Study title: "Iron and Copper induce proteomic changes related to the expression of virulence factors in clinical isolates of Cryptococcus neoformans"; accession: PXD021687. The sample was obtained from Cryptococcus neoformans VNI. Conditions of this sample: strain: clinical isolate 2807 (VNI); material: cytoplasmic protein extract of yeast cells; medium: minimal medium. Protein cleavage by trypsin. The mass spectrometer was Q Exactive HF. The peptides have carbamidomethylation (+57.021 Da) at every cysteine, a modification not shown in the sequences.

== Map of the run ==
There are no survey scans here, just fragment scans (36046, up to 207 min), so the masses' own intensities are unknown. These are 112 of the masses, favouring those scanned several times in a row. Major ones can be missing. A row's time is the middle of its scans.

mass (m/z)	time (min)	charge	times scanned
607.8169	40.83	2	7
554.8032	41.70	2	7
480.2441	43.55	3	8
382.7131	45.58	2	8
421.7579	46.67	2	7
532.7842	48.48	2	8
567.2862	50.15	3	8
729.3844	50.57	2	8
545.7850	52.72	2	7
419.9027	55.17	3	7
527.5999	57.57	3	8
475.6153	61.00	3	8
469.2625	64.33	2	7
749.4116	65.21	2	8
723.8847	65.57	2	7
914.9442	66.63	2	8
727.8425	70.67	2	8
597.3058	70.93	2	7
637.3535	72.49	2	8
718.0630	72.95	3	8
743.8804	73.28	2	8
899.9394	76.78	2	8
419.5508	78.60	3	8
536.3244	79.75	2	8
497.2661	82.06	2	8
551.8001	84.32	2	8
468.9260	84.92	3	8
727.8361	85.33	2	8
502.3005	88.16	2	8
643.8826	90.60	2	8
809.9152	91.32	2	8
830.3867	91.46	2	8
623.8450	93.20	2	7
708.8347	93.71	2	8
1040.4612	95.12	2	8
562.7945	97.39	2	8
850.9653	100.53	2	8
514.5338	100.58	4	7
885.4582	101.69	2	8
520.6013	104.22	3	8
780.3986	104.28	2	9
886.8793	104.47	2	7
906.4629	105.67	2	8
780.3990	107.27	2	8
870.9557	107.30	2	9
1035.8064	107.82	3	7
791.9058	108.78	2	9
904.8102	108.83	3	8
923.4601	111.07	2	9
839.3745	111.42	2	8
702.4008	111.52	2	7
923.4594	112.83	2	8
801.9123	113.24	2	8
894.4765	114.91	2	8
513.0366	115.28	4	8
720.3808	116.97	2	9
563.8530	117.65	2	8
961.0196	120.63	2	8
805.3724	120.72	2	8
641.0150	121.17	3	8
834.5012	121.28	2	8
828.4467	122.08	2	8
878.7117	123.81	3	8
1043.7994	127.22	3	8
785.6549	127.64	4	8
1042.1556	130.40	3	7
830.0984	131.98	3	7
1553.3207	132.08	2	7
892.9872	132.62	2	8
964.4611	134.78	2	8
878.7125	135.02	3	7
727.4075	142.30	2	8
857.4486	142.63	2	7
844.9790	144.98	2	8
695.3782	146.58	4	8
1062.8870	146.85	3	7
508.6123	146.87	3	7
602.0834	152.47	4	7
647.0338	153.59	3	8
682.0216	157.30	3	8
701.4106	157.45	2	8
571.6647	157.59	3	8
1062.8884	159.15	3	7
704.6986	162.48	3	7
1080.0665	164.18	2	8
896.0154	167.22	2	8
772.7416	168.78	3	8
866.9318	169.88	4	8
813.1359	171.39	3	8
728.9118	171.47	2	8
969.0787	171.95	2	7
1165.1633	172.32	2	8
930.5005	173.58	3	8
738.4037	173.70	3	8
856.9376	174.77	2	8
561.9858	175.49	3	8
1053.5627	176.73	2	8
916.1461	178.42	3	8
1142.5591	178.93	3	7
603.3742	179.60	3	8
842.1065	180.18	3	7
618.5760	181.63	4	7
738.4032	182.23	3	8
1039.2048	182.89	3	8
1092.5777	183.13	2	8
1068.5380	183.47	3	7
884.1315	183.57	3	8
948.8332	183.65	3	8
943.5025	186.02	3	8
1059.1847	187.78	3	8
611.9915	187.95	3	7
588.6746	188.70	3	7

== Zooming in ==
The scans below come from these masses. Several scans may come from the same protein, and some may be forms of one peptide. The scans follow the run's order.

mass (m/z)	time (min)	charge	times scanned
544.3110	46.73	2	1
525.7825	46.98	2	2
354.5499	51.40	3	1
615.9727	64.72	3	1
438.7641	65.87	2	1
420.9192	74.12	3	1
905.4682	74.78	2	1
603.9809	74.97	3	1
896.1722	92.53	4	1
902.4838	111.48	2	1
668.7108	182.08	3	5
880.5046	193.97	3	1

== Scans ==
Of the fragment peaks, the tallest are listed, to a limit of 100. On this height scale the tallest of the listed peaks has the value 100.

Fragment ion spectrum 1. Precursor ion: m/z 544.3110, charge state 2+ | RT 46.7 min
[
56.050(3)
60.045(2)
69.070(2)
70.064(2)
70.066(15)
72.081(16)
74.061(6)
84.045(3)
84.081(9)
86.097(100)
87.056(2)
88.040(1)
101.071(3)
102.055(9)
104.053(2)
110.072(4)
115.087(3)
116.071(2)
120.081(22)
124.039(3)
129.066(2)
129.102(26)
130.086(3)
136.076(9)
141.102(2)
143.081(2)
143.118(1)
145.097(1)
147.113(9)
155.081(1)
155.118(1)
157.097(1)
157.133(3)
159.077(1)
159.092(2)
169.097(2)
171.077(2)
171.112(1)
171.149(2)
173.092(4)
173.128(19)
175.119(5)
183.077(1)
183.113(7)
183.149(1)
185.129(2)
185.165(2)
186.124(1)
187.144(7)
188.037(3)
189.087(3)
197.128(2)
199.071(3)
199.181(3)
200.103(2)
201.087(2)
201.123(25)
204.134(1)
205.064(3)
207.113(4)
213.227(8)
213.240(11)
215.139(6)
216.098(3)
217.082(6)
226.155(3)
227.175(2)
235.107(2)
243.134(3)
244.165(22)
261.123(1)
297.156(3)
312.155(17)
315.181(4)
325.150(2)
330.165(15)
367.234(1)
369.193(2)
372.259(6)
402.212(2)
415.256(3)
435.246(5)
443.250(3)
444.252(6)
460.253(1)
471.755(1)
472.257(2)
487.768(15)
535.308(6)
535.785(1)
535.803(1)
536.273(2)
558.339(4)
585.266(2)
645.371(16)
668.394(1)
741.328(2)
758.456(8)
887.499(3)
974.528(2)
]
Ranking:
#1 ISELSWKPK [99%]
Marked peaks:
y1+ +K: 147.113
y2+ +P: 244.165
y3+ +K: 372.259
y4+ +W: 558.339
y5+ +S: 645.371
y6+ +L: 758.456
y7+ +E: 887.499
y7++: 444.252
y8+ +S: 974.528
y8++: 487.768
b2+ +IS: 201.123
b3+ +E: 330.165
b4+ +L: 443.250
y1-H2O+: 129.102
y1-NH3+: 130.086
y2-H2O+: 226.155
y7-H2O++: 435.246
b2-H2O+: 183.113
b3-H2O+: 312.155
a2+: 173.128
a4+: 415.256
parent-H2O++: 535.308
parent-NH3++: 535.803
int(SE-CO): 189.087
int(SE-H2O): 199.071
int(EL-CO): 215.139
int(SE): 217.082
int(EL): 243.134
int(WK): 315.181
int(SWK): 402.212
Imm-S: 60.045
Imm-P: 70.066
Imm-E-H2O: 84.045
Imm-K-NH3: 84.081
Imm-L/I: 86.097
Imm-E: 102.055
Imm-W: 159.092

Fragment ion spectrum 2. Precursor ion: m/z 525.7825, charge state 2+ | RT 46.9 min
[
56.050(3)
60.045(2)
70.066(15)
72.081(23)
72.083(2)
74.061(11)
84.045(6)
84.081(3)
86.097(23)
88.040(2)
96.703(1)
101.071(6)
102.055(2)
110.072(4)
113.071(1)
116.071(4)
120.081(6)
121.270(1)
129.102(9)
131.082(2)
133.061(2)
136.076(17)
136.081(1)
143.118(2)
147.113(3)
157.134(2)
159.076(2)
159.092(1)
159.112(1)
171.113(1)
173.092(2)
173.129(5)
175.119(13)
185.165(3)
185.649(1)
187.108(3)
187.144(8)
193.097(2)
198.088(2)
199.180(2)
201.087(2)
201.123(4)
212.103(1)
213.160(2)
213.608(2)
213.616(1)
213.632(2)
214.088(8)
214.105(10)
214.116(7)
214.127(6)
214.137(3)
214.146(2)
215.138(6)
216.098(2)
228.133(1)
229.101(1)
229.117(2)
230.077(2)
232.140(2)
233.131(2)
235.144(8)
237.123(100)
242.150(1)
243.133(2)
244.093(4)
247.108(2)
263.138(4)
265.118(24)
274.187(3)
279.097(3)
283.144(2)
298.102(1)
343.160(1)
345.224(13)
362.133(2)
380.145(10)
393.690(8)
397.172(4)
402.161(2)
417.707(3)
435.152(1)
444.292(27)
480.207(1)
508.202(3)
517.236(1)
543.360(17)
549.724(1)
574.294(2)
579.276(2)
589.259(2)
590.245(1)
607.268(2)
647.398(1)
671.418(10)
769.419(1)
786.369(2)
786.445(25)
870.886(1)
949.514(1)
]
Ranking:
#1 TYDQVVAVR [99%]
Marked peaks:
y1+ +R: 175.119
y2+ +V: 274.187
y3+ +A: 345.224
y4+ +V: 444.292
y5+ +V: 543.360
y6+ +Q: 671.418
y7+ +D: 786.445
y8+ +Y: 949.514
b2+ +TY: 265.118
b3+ +D: 380.145
b4+ +Q: 508.202
b5+ +V: 607.268
y4-NH3++: 214.137
y7-NH3+: 769.419
b2-H2O+: 247.108
b3-H2O+: 362.133
b5-H2O+: 589.259
b5-NH3+: 590.245
a1+: 74.061
a2+: 237.123
a4+: 480.207
a5+: 579.276
int(VA-CO): 143.118
int(VA): 171.113
int(DQ-CO): 216.098
int(QV): 228.133
int(DQ): 244.093
int(YD): 279.097
int(DQV): 343.160
Imm-V: 72.081
Imm-Q-NH3: 84.045
Imm-D: 88.040
Imm-Q: 101.071
Imm-Y: 136.076

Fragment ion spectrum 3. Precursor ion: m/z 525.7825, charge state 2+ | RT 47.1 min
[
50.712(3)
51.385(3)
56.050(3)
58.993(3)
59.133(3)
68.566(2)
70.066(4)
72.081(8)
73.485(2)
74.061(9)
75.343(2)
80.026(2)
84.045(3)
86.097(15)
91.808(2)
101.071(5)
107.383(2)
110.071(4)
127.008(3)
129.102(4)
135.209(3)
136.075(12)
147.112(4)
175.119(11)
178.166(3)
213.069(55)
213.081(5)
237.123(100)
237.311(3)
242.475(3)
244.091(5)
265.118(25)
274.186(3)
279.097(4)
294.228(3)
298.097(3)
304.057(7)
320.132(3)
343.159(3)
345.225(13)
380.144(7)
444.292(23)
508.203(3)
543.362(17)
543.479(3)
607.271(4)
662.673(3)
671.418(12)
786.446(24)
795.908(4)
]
Same precursor as scan 2 and at about the same time. Shared peaks include that scan's b5+, y1+, y2+, y3+, y4+, y5+, y6+ and y7+.
Ranking:
#1 TYDQVVAVR [99%]
Marked peaks:
y1+ +R: 175.119
y2+ +V: 274.186
y3+ +A: 345.225
y4+ +V: 444.292
y5+ +V: 543.362
y6+ +Q: 671.418
y7+ +D: 786.446
b2+ +TY: 265.118
b3+ +D: 380.144
b4+ +Q: 508.203
b5+ +V: 607.271
a1+: 74.061
a2+: 237.123
int(DQ): 244.091
int(YD): 279.097
int(DQV): 343.159
Imm-V: 72.081
Imm-Q-NH3: 84.045
Imm-Q: 101.071
Imm-Y: 136.075

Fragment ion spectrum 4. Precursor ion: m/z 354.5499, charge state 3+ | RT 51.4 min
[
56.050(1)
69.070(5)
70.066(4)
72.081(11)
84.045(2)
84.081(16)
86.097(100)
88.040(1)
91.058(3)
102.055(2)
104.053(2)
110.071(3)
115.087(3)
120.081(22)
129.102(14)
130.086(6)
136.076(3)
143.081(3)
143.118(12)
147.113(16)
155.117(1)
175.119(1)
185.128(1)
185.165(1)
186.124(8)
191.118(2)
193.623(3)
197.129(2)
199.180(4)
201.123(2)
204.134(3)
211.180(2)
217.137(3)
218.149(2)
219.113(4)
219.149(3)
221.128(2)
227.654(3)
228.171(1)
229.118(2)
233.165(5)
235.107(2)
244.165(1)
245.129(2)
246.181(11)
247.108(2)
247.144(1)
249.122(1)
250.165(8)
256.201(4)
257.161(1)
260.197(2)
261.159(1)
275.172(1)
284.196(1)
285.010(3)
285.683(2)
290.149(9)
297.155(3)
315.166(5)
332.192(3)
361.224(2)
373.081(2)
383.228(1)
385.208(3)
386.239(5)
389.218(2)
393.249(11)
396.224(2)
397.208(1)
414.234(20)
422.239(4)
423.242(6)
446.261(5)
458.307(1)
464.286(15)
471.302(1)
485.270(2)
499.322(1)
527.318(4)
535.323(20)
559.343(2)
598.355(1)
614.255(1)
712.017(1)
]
Ranking:
#1 GKEVIAAFVK [99%]
Marked peaks:
y1+ +K: 147.113
y2+ +V: 246.181
y3+ +F: 393.249
y3++: 197.129
y4+ +A: 464.286
y5+ +A: 535.323
b2+ +GK: 186.124
b3+ +E: 315.166
b4+ +V: 414.234
b5+ +I: 527.318
b6+ +A: 598.355
y1-H2O+: 129.102
y1-NH3+: 130.086
y2-H2O+: 228.171
b3-H2O+: 297.155
b4-H2O+: 396.224
b4-NH3+: 397.208
a4+: 386.239
a5+: 499.322
int(AA-CO): 115.087
int(AA): 143.081
int(IA): 185.128
int(AF-CO): 191.118
int(EV-CO): 201.123
int(AF): 219.113
int(FV-CO): 219.149
int(EV): 229.118
int(FV): 247.144
int(VIA): 284.196
int(AAF): 290.149
int(AAFV): 389.218
Imm-V: 72.081
Imm-E-H2O: 84.045
Imm-K-NH3: 84.081
Imm-L/I: 86.097
Imm-E: 102.055
Imm-F: 120.081

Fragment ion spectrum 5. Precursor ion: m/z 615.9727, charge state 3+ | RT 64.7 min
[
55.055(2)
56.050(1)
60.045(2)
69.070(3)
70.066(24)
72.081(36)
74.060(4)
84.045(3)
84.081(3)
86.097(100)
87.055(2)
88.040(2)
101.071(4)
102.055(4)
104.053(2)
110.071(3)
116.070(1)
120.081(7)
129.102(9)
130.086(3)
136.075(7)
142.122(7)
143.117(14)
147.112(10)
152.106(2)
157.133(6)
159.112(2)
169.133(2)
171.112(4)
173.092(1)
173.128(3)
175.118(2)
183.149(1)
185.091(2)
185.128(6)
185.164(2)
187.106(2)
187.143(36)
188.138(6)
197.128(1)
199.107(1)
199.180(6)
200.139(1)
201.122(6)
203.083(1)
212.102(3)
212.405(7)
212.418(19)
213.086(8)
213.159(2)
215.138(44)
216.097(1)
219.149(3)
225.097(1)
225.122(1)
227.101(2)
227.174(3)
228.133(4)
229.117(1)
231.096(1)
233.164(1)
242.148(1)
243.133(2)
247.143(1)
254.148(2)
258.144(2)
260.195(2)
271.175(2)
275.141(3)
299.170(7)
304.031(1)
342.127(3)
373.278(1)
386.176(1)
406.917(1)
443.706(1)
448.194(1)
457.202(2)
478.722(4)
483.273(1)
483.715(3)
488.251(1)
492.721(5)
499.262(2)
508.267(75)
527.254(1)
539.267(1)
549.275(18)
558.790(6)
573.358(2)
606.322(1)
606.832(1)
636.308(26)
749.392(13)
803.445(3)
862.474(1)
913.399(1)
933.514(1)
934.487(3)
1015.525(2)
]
Ranking:
#1 GDGRPDESVAIISPNYR [90%]
Marked peaks:
y1+ +R: 175.118
y4+ +PNY: 549.275
y4++: 275.141
y5+ +S: 636.308
y6+ +I: 749.392
y7+ +I: 862.474
y8+ +A: 933.514
b4+: 386.176
b9+: 913.399
b9++: 457.202
b10++ +A: 492.721
b9-H2O++: 448.194
b10-H2O++: 483.715
int(SVA): 258.144
int(PDE): 342.127
Imm-S: 60.045
Imm-P: 70.066
Imm-V: 72.081
Imm-E-H2O: 84.045
Imm-L/I: 86.097
Imm-N: 87.055
Imm-D: 88.040
Imm-E: 102.055
Imm-Y: 136.075

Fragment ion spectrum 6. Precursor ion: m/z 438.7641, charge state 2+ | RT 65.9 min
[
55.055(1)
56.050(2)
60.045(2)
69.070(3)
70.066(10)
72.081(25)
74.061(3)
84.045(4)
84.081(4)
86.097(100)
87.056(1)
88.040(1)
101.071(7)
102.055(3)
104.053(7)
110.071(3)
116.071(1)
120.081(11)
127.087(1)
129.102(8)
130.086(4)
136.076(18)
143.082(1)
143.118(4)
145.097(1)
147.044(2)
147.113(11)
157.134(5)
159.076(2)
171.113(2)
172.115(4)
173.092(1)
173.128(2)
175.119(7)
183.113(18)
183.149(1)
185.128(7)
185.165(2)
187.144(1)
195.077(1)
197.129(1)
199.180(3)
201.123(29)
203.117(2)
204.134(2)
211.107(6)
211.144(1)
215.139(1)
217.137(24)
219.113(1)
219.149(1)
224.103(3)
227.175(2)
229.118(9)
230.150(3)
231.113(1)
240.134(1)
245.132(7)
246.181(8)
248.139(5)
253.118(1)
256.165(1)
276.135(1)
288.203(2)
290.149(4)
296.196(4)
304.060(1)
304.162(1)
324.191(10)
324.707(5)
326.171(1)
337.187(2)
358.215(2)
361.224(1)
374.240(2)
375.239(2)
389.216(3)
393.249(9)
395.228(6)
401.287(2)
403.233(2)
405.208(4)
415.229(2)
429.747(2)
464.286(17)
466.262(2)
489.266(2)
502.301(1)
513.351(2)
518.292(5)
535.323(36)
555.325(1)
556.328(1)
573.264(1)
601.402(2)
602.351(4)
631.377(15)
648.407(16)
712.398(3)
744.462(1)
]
Compared with scan 4, this peptide measures about 185.11 Da lighter. Recurring here: scan 4's y1+, y2+, y3+, y4+ and y5+. Shifted by that mass: scan 4's b4+ to 229.118 (b2+ here).
Ranking:
#1 EVIAAFVK [99%]
Marked peaks:
y1+ +K: 147.113
y2+ +V: 246.181
y3+ +F: 393.249
y4+ +A: 464.286
y5+ +A: 535.323
y6+ +I: 648.407
y6++: 324.707
y7++ +V: 374.240
b2+ +EV: 229.118
y1-H2O+: 129.102
y1-NH3+: 130.086
y3-H2O+: 375.239
y5-NH3+: 518.292
y6-NH3+: 631.377
b2-H2O+: 211.107
b3-H2O+: 324.191
b4-H2O+: 395.228
b5-H2O+: 466.262
b7-H2O+: 712.398
a1+: 102.055
a2+: 201.123
int(AA): 143.082
int(IA-CO): 157.134
int(IA): 185.128
int(AF): 219.113
int(IAA): 256.165
int(AAF): 290.149
int(AAFV): 389.216
int(IAAF): 403.233
Imm-V: 72.081
Imm-E-H2O: 84.045
Imm-K-NH3: 84.081
Imm-L/I: 86.097
Imm-F: 120.081

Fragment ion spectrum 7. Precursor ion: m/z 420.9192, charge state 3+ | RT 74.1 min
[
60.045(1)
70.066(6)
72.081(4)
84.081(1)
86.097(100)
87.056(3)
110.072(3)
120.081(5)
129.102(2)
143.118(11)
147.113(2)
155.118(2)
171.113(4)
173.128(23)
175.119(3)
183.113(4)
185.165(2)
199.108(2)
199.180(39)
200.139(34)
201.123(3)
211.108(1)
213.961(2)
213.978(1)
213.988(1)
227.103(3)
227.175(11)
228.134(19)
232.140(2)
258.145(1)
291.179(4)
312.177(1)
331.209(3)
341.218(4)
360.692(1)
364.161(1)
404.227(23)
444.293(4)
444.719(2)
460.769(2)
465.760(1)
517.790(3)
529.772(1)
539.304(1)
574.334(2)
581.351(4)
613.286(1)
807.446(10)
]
Ranking:
#1 LLNIPEHLVGR [99%]
Marked peaks:
y1+ +R: 175.119
y2+ +G: 232.140
y3+ +V: 331.209
y4+ +L: 444.293
y5+ +H: 581.351
y5++: 291.179
y7+ +PE: 807.446
y7++: 404.227
y8++ +I: 460.769
y9++ +N: 517.790
y10++ +L: 574.334
b2+ +LL: 227.175
b3+ +N: 341.218
a2+: 199.180
int(PE-CO): 199.108
int(LN-CO): 200.139
int(PE): 227.103
int(LN): 228.134
int(PEH): 364.161
Imm-P: 70.066
Imm-V: 72.081
Imm-L/I: 86.097
Imm-N: 87.056
Imm-H: 110.072

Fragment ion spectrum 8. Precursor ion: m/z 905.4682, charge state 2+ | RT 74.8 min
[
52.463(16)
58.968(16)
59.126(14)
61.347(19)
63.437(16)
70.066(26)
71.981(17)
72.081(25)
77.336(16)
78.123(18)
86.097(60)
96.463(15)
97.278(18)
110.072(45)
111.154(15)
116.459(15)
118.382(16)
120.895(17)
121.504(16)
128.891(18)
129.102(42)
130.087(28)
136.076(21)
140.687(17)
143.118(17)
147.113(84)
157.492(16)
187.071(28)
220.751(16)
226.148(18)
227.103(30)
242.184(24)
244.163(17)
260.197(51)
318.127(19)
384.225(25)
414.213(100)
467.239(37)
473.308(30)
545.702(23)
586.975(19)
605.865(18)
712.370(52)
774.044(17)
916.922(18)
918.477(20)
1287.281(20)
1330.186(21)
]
Ranking:
#1 YFRPPYGNINDNVLK [90%]
Marked peaks:
y1+ +K: 147.113
y2+ +L: 260.197
y4+ +NV: 473.308
b3+ +YFR: 467.239
y1-H2O+: 129.102
y1-NH3+: 130.087
Imm-P: 70.066
Imm-V: 72.081
Imm-L/I: 86.097
Imm-Y: 136.076

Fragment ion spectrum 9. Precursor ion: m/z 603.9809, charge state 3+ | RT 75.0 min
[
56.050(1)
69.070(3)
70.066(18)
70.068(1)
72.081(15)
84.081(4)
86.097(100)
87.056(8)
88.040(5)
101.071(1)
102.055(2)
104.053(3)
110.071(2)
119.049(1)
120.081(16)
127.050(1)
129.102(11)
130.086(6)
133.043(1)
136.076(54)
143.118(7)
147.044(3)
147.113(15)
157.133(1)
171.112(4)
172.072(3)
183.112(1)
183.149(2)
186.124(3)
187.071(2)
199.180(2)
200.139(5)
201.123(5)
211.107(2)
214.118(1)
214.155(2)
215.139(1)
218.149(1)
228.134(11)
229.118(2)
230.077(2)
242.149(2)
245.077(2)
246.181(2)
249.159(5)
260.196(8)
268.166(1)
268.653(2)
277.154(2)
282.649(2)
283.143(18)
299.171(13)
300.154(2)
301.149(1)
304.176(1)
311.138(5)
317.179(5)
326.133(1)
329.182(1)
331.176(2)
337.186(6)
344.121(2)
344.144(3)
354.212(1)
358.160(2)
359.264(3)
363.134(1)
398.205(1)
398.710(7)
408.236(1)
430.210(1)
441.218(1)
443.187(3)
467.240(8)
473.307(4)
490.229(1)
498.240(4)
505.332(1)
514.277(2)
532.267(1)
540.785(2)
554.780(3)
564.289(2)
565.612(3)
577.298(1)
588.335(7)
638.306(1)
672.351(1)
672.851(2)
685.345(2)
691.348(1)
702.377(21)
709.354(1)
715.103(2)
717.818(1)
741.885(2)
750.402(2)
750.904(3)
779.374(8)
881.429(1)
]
The same neutral mass as scan 8, in a different charge state and at about the same time. Recurring here: scan 8's b3+, y1+, y2+ and y4+.
Ranking:
#1 YFRPPYGNINDNVLK [99%]
Marked peaks:
y1+ +K: 147.113
y2+ +L: 260.196
y3+ +V: 359.264
y4+ +N: 473.307
y5+ +D: 588.335
y6+ +N: 702.377
y7++ +I: 408.236
y12++: 672.351
y13++ +R: 750.402
b2+ +YF: 311.138
b3+ +R: 467.240
b4+ +P: 564.289
b4++: 282.649
b5++ +P: 331.176
b7+ +YG: 881.429
b7++: 441.218
b8++ +N: 498.240
b9++ +I: 554.780
y1-H2O+: 129.102
y1-NH3+: 130.086
y6-NH3+: 685.345
y13-NH3++: 741.885
b12-NH3++: 717.818
a2+: 283.143
int(GN): 172.072
int(NV-CO): 186.124
int(NI-CO): 200.139
int(NV): 214.118
int(NI): 228.134
int(ND): 230.077
int(FR): 304.176
int(NDN): 344.121
int(NDNV): 443.187
int(RPPY): 514.277
Imm-P: 70.066
Imm-V: 72.081
Imm-K-NH3: 84.081
Imm-L/I: 86.097
Imm-N: 87.056
Imm-D: 88.040
Imm-F: 120.081
Imm-Y: 136.076
y12++ iso1: 672.851
y13++ iso1: 750.904

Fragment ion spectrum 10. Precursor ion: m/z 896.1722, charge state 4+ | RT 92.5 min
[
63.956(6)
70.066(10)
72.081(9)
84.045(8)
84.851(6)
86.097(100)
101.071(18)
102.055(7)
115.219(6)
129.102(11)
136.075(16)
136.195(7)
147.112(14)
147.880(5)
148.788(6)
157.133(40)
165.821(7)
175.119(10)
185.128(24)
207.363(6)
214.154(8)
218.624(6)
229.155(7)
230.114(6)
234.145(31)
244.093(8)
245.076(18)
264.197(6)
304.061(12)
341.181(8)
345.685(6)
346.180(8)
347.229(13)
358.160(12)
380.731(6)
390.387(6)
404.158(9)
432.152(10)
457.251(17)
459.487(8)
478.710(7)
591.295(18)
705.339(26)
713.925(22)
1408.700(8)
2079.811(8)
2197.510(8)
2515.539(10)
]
Ranking:
#1 ALYDAGHTLGSHTWSHADLTQLDESGINDELSK [60%]
Marked peaks:
y1+ +K: 147.112
y2+ +S: 234.145
y3+ +L: 347.229
y5+ +DE: 591.295
y6+ +N: 705.339
b2+ +AL: 185.128
y1-H2O+: 129.102
a2+: 157.133
int(TQ): 230.114
int(DAG): 244.093
int(DE): 245.076
int(LDE): 358.160
Imm-E-H2O: 84.045
Imm-L/I: 86.097
Imm-Q: 101.071
Imm-E: 102.055
Imm-Y: 136.075

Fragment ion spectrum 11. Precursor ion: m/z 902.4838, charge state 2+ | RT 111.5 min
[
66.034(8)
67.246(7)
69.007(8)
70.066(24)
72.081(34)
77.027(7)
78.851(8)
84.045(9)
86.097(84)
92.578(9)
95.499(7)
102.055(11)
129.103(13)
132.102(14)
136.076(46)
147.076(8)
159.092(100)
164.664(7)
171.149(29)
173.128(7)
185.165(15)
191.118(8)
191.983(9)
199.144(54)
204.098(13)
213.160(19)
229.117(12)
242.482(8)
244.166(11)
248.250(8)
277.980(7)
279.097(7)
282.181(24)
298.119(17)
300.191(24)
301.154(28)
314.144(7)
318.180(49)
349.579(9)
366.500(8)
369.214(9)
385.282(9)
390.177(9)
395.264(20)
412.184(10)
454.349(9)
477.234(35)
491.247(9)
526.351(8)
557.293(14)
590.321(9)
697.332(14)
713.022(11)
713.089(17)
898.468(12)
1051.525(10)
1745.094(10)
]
Ranking:
#1 VVYDITSKPPGTVEWL [90%]
Marked peaks:
y1+ +L: 132.102
y2+ +W: 318.180
y8+: 898.468
y10++ +SK: 557.293
b2+ +VV: 199.144
b4+ +YD: 477.234
b5+ +I: 590.321
a2+: 171.149
int(DI): 229.117
int(YD): 279.097
int(VYDI): 491.247
Imm-P: 70.066
Imm-V: 72.081
Imm-E-H2O: 84.045
Imm-L/I: 86.097
Imm-E: 102.055
Imm-Y: 136.076
Imm-W: 159.092

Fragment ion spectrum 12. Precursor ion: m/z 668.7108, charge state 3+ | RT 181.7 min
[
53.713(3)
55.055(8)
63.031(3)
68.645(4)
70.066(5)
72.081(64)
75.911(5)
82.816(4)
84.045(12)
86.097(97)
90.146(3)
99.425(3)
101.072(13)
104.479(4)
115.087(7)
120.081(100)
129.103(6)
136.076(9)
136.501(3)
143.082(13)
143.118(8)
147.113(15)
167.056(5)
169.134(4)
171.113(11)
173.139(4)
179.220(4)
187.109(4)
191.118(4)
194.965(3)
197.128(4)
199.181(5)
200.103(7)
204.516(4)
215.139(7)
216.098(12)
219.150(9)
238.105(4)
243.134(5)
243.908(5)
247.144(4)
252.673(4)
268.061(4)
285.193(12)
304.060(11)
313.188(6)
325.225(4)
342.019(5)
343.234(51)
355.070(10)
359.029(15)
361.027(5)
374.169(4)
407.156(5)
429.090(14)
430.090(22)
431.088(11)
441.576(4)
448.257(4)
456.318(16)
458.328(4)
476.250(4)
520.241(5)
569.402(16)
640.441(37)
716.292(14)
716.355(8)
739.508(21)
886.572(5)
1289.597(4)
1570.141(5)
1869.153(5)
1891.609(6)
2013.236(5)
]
Ranking:
#1 AAGLYDQISQAFVALLPVK [99%]
Marked peaks:
y1+ +K: 147.113
y3+ +PV: 343.234
y4+ +L: 456.318
y5+ +L: 569.402
y6+ +A: 640.441
y7+ +V: 739.508
y8+ +F: 886.572
b2+ +AA: 143.082
b3+ +G: 200.103
b4+ +L: 313.188
b5+ +Y: 476.250
y1-H2O+: 129.103
y3-H2O+: 325.225
a2+: 115.087
a4+: 285.193
a5+: 448.257
int(GL-CO): 143.118
int(PV-CO): 169.134
int(GL): 171.113
int(PV): 197.128
int(SQ): 216.098
int(FV-CO): 219.150
int(FV): 247.144
int(YDQ): 407.156
int(LYDQ): 520.241
Imm-P: 70.066
Imm-V: 72.081
Imm-Q-NH3: 84.045
Imm-L/I: 86.097
Imm-Q: 101.072
Imm-F: 120.081
Imm-Y: 136.076

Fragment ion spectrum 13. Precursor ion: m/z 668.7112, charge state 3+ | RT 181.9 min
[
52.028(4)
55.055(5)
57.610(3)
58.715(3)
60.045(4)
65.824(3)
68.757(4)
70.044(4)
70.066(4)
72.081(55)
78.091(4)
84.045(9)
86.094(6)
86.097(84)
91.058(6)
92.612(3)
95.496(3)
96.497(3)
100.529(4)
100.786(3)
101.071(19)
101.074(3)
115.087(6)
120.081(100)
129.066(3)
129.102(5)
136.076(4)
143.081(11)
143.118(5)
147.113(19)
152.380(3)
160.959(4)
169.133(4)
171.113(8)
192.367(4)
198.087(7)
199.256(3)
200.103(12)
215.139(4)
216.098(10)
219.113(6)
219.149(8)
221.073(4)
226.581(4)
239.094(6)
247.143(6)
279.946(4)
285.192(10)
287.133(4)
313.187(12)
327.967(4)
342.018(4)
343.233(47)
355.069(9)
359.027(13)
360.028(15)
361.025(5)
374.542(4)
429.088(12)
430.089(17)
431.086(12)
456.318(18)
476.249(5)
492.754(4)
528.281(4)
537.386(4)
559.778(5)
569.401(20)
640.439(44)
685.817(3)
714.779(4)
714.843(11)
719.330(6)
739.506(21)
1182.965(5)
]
The same precursor as scan 12 and at about the same time. Recurring here: that scan's b4+, b5+, y1+, y3+, y4+, y5+, y6+ and y7+.
Ranking:
#1 AAGLYDQISQAFVALLPVK [99%]
Marked peaks:
y1+ +K: 147.113
y3+ +PV: 343.233
y4+ +L: 456.318
y5+ +L: 569.401
y6+ +A: 640.439
y7+ +V: 739.506
b2+ +AA: 143.081
b3+ +G: 200.103
b4+ +L: 313.187
b5+ +Y: 476.249
b7+ +DQ: 719.330
y1-H2O+: 129.102
a2+: 115.087
a4+: 285.192
int(AG): 129.066
int(GL-CO): 143.118
int(GL): 171.113
int(SQ-H2O): 198.087
int(SQ): 216.098
int(AF): 219.113
int(FV-CO): 219.149
int(FV): 247.143
int(SQA): 287.133
Imm-S: 60.045
Imm-P: 70.066
Imm-V: 72.081
Imm-Q-NH3: 84.045
Imm-L/I: 86.097
Imm-Q: 101.071
Imm-F: 120.081
Imm-Y: 136.076

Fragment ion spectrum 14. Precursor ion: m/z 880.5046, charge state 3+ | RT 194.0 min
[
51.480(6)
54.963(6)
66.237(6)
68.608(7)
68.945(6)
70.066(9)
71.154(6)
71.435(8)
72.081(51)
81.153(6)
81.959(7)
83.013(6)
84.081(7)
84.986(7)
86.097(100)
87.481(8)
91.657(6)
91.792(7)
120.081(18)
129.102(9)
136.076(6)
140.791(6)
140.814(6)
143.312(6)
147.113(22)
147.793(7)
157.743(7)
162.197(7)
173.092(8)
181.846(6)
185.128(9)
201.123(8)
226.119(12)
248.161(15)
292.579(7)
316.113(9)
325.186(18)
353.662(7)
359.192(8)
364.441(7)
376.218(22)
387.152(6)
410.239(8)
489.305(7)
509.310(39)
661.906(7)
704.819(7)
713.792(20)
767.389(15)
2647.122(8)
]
Ranking:
#1 LAPQVPILDILSDVTALIDYIQTK [90%]
Marked peaks:
y1+ +K: 147.113
y2+ +T: 248.161
y3+ +Q: 376.218
y4+ +I: 489.305
y6+ +DY: 767.389
b2+ +LA: 185.128
b4+ +PQ: 410.239
b5+ +V: 509.310
y1-H2O+: 129.102
y3-NH3+: 359.192
int(TA): 173.092
int(LS): 201.123
int(PQ): 226.119
int(PQV): 325.186
Imm-P: 70.066
Imm-V: 72.081
Imm-K-NH3: 84.081
Imm-L/I: 86.097
Imm-Y: 136.076

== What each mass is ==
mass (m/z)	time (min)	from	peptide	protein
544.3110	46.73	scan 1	ISELSWKPK	GUA1
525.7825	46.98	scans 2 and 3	TYDQVVAVR	GUA1
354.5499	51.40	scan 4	GKEVIAAFVK	GUA1
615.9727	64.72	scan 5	GDGRPDESVAIISPNYR	BD-FAE-like domain-containing protein (J9VHN0)
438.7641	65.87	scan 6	EVIAAFVK	GUA1
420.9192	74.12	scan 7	LLNIPEHLVGR	GUA1
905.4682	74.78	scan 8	YFRPPYGNINDNVLK	Deacetylase (J9VYM3)
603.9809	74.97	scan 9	YFRPPYGNINDNVLK	Deacetylase (J9VYM3)
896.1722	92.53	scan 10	ALYDAGHTLGSHTWSHADLTQLDESGINDELSK (uncertain)	Deacetylase (J9VYM3), if the peptide is right
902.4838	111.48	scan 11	VVYDITSKPPGTVEWL	GUA1
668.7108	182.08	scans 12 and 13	AAGLYDQISQAFVALLPVK	GUA1
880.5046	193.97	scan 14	LAPQVPILDILSDVTALIDYIQTK	BD-FAE-like domain-containing protein (J9VHN0)

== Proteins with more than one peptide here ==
- Scans 1, 2, 3, 4, 6, 7, 11, 12 and 13: 7 peptides of GMP synthase [glutamine-hydrolyzing] (GUA1, J9VUY6). These scans cover residues 46-54, 193-202, 409-419, 456-474, 484-492 and 529-544 of its 544 residues.
- Scans 5 and 14: 2 peptides of BD-FAE-like domain-containing protein (CNAG_02785, J9VHN0). These scans cover residues 492-532 of its 767 residues.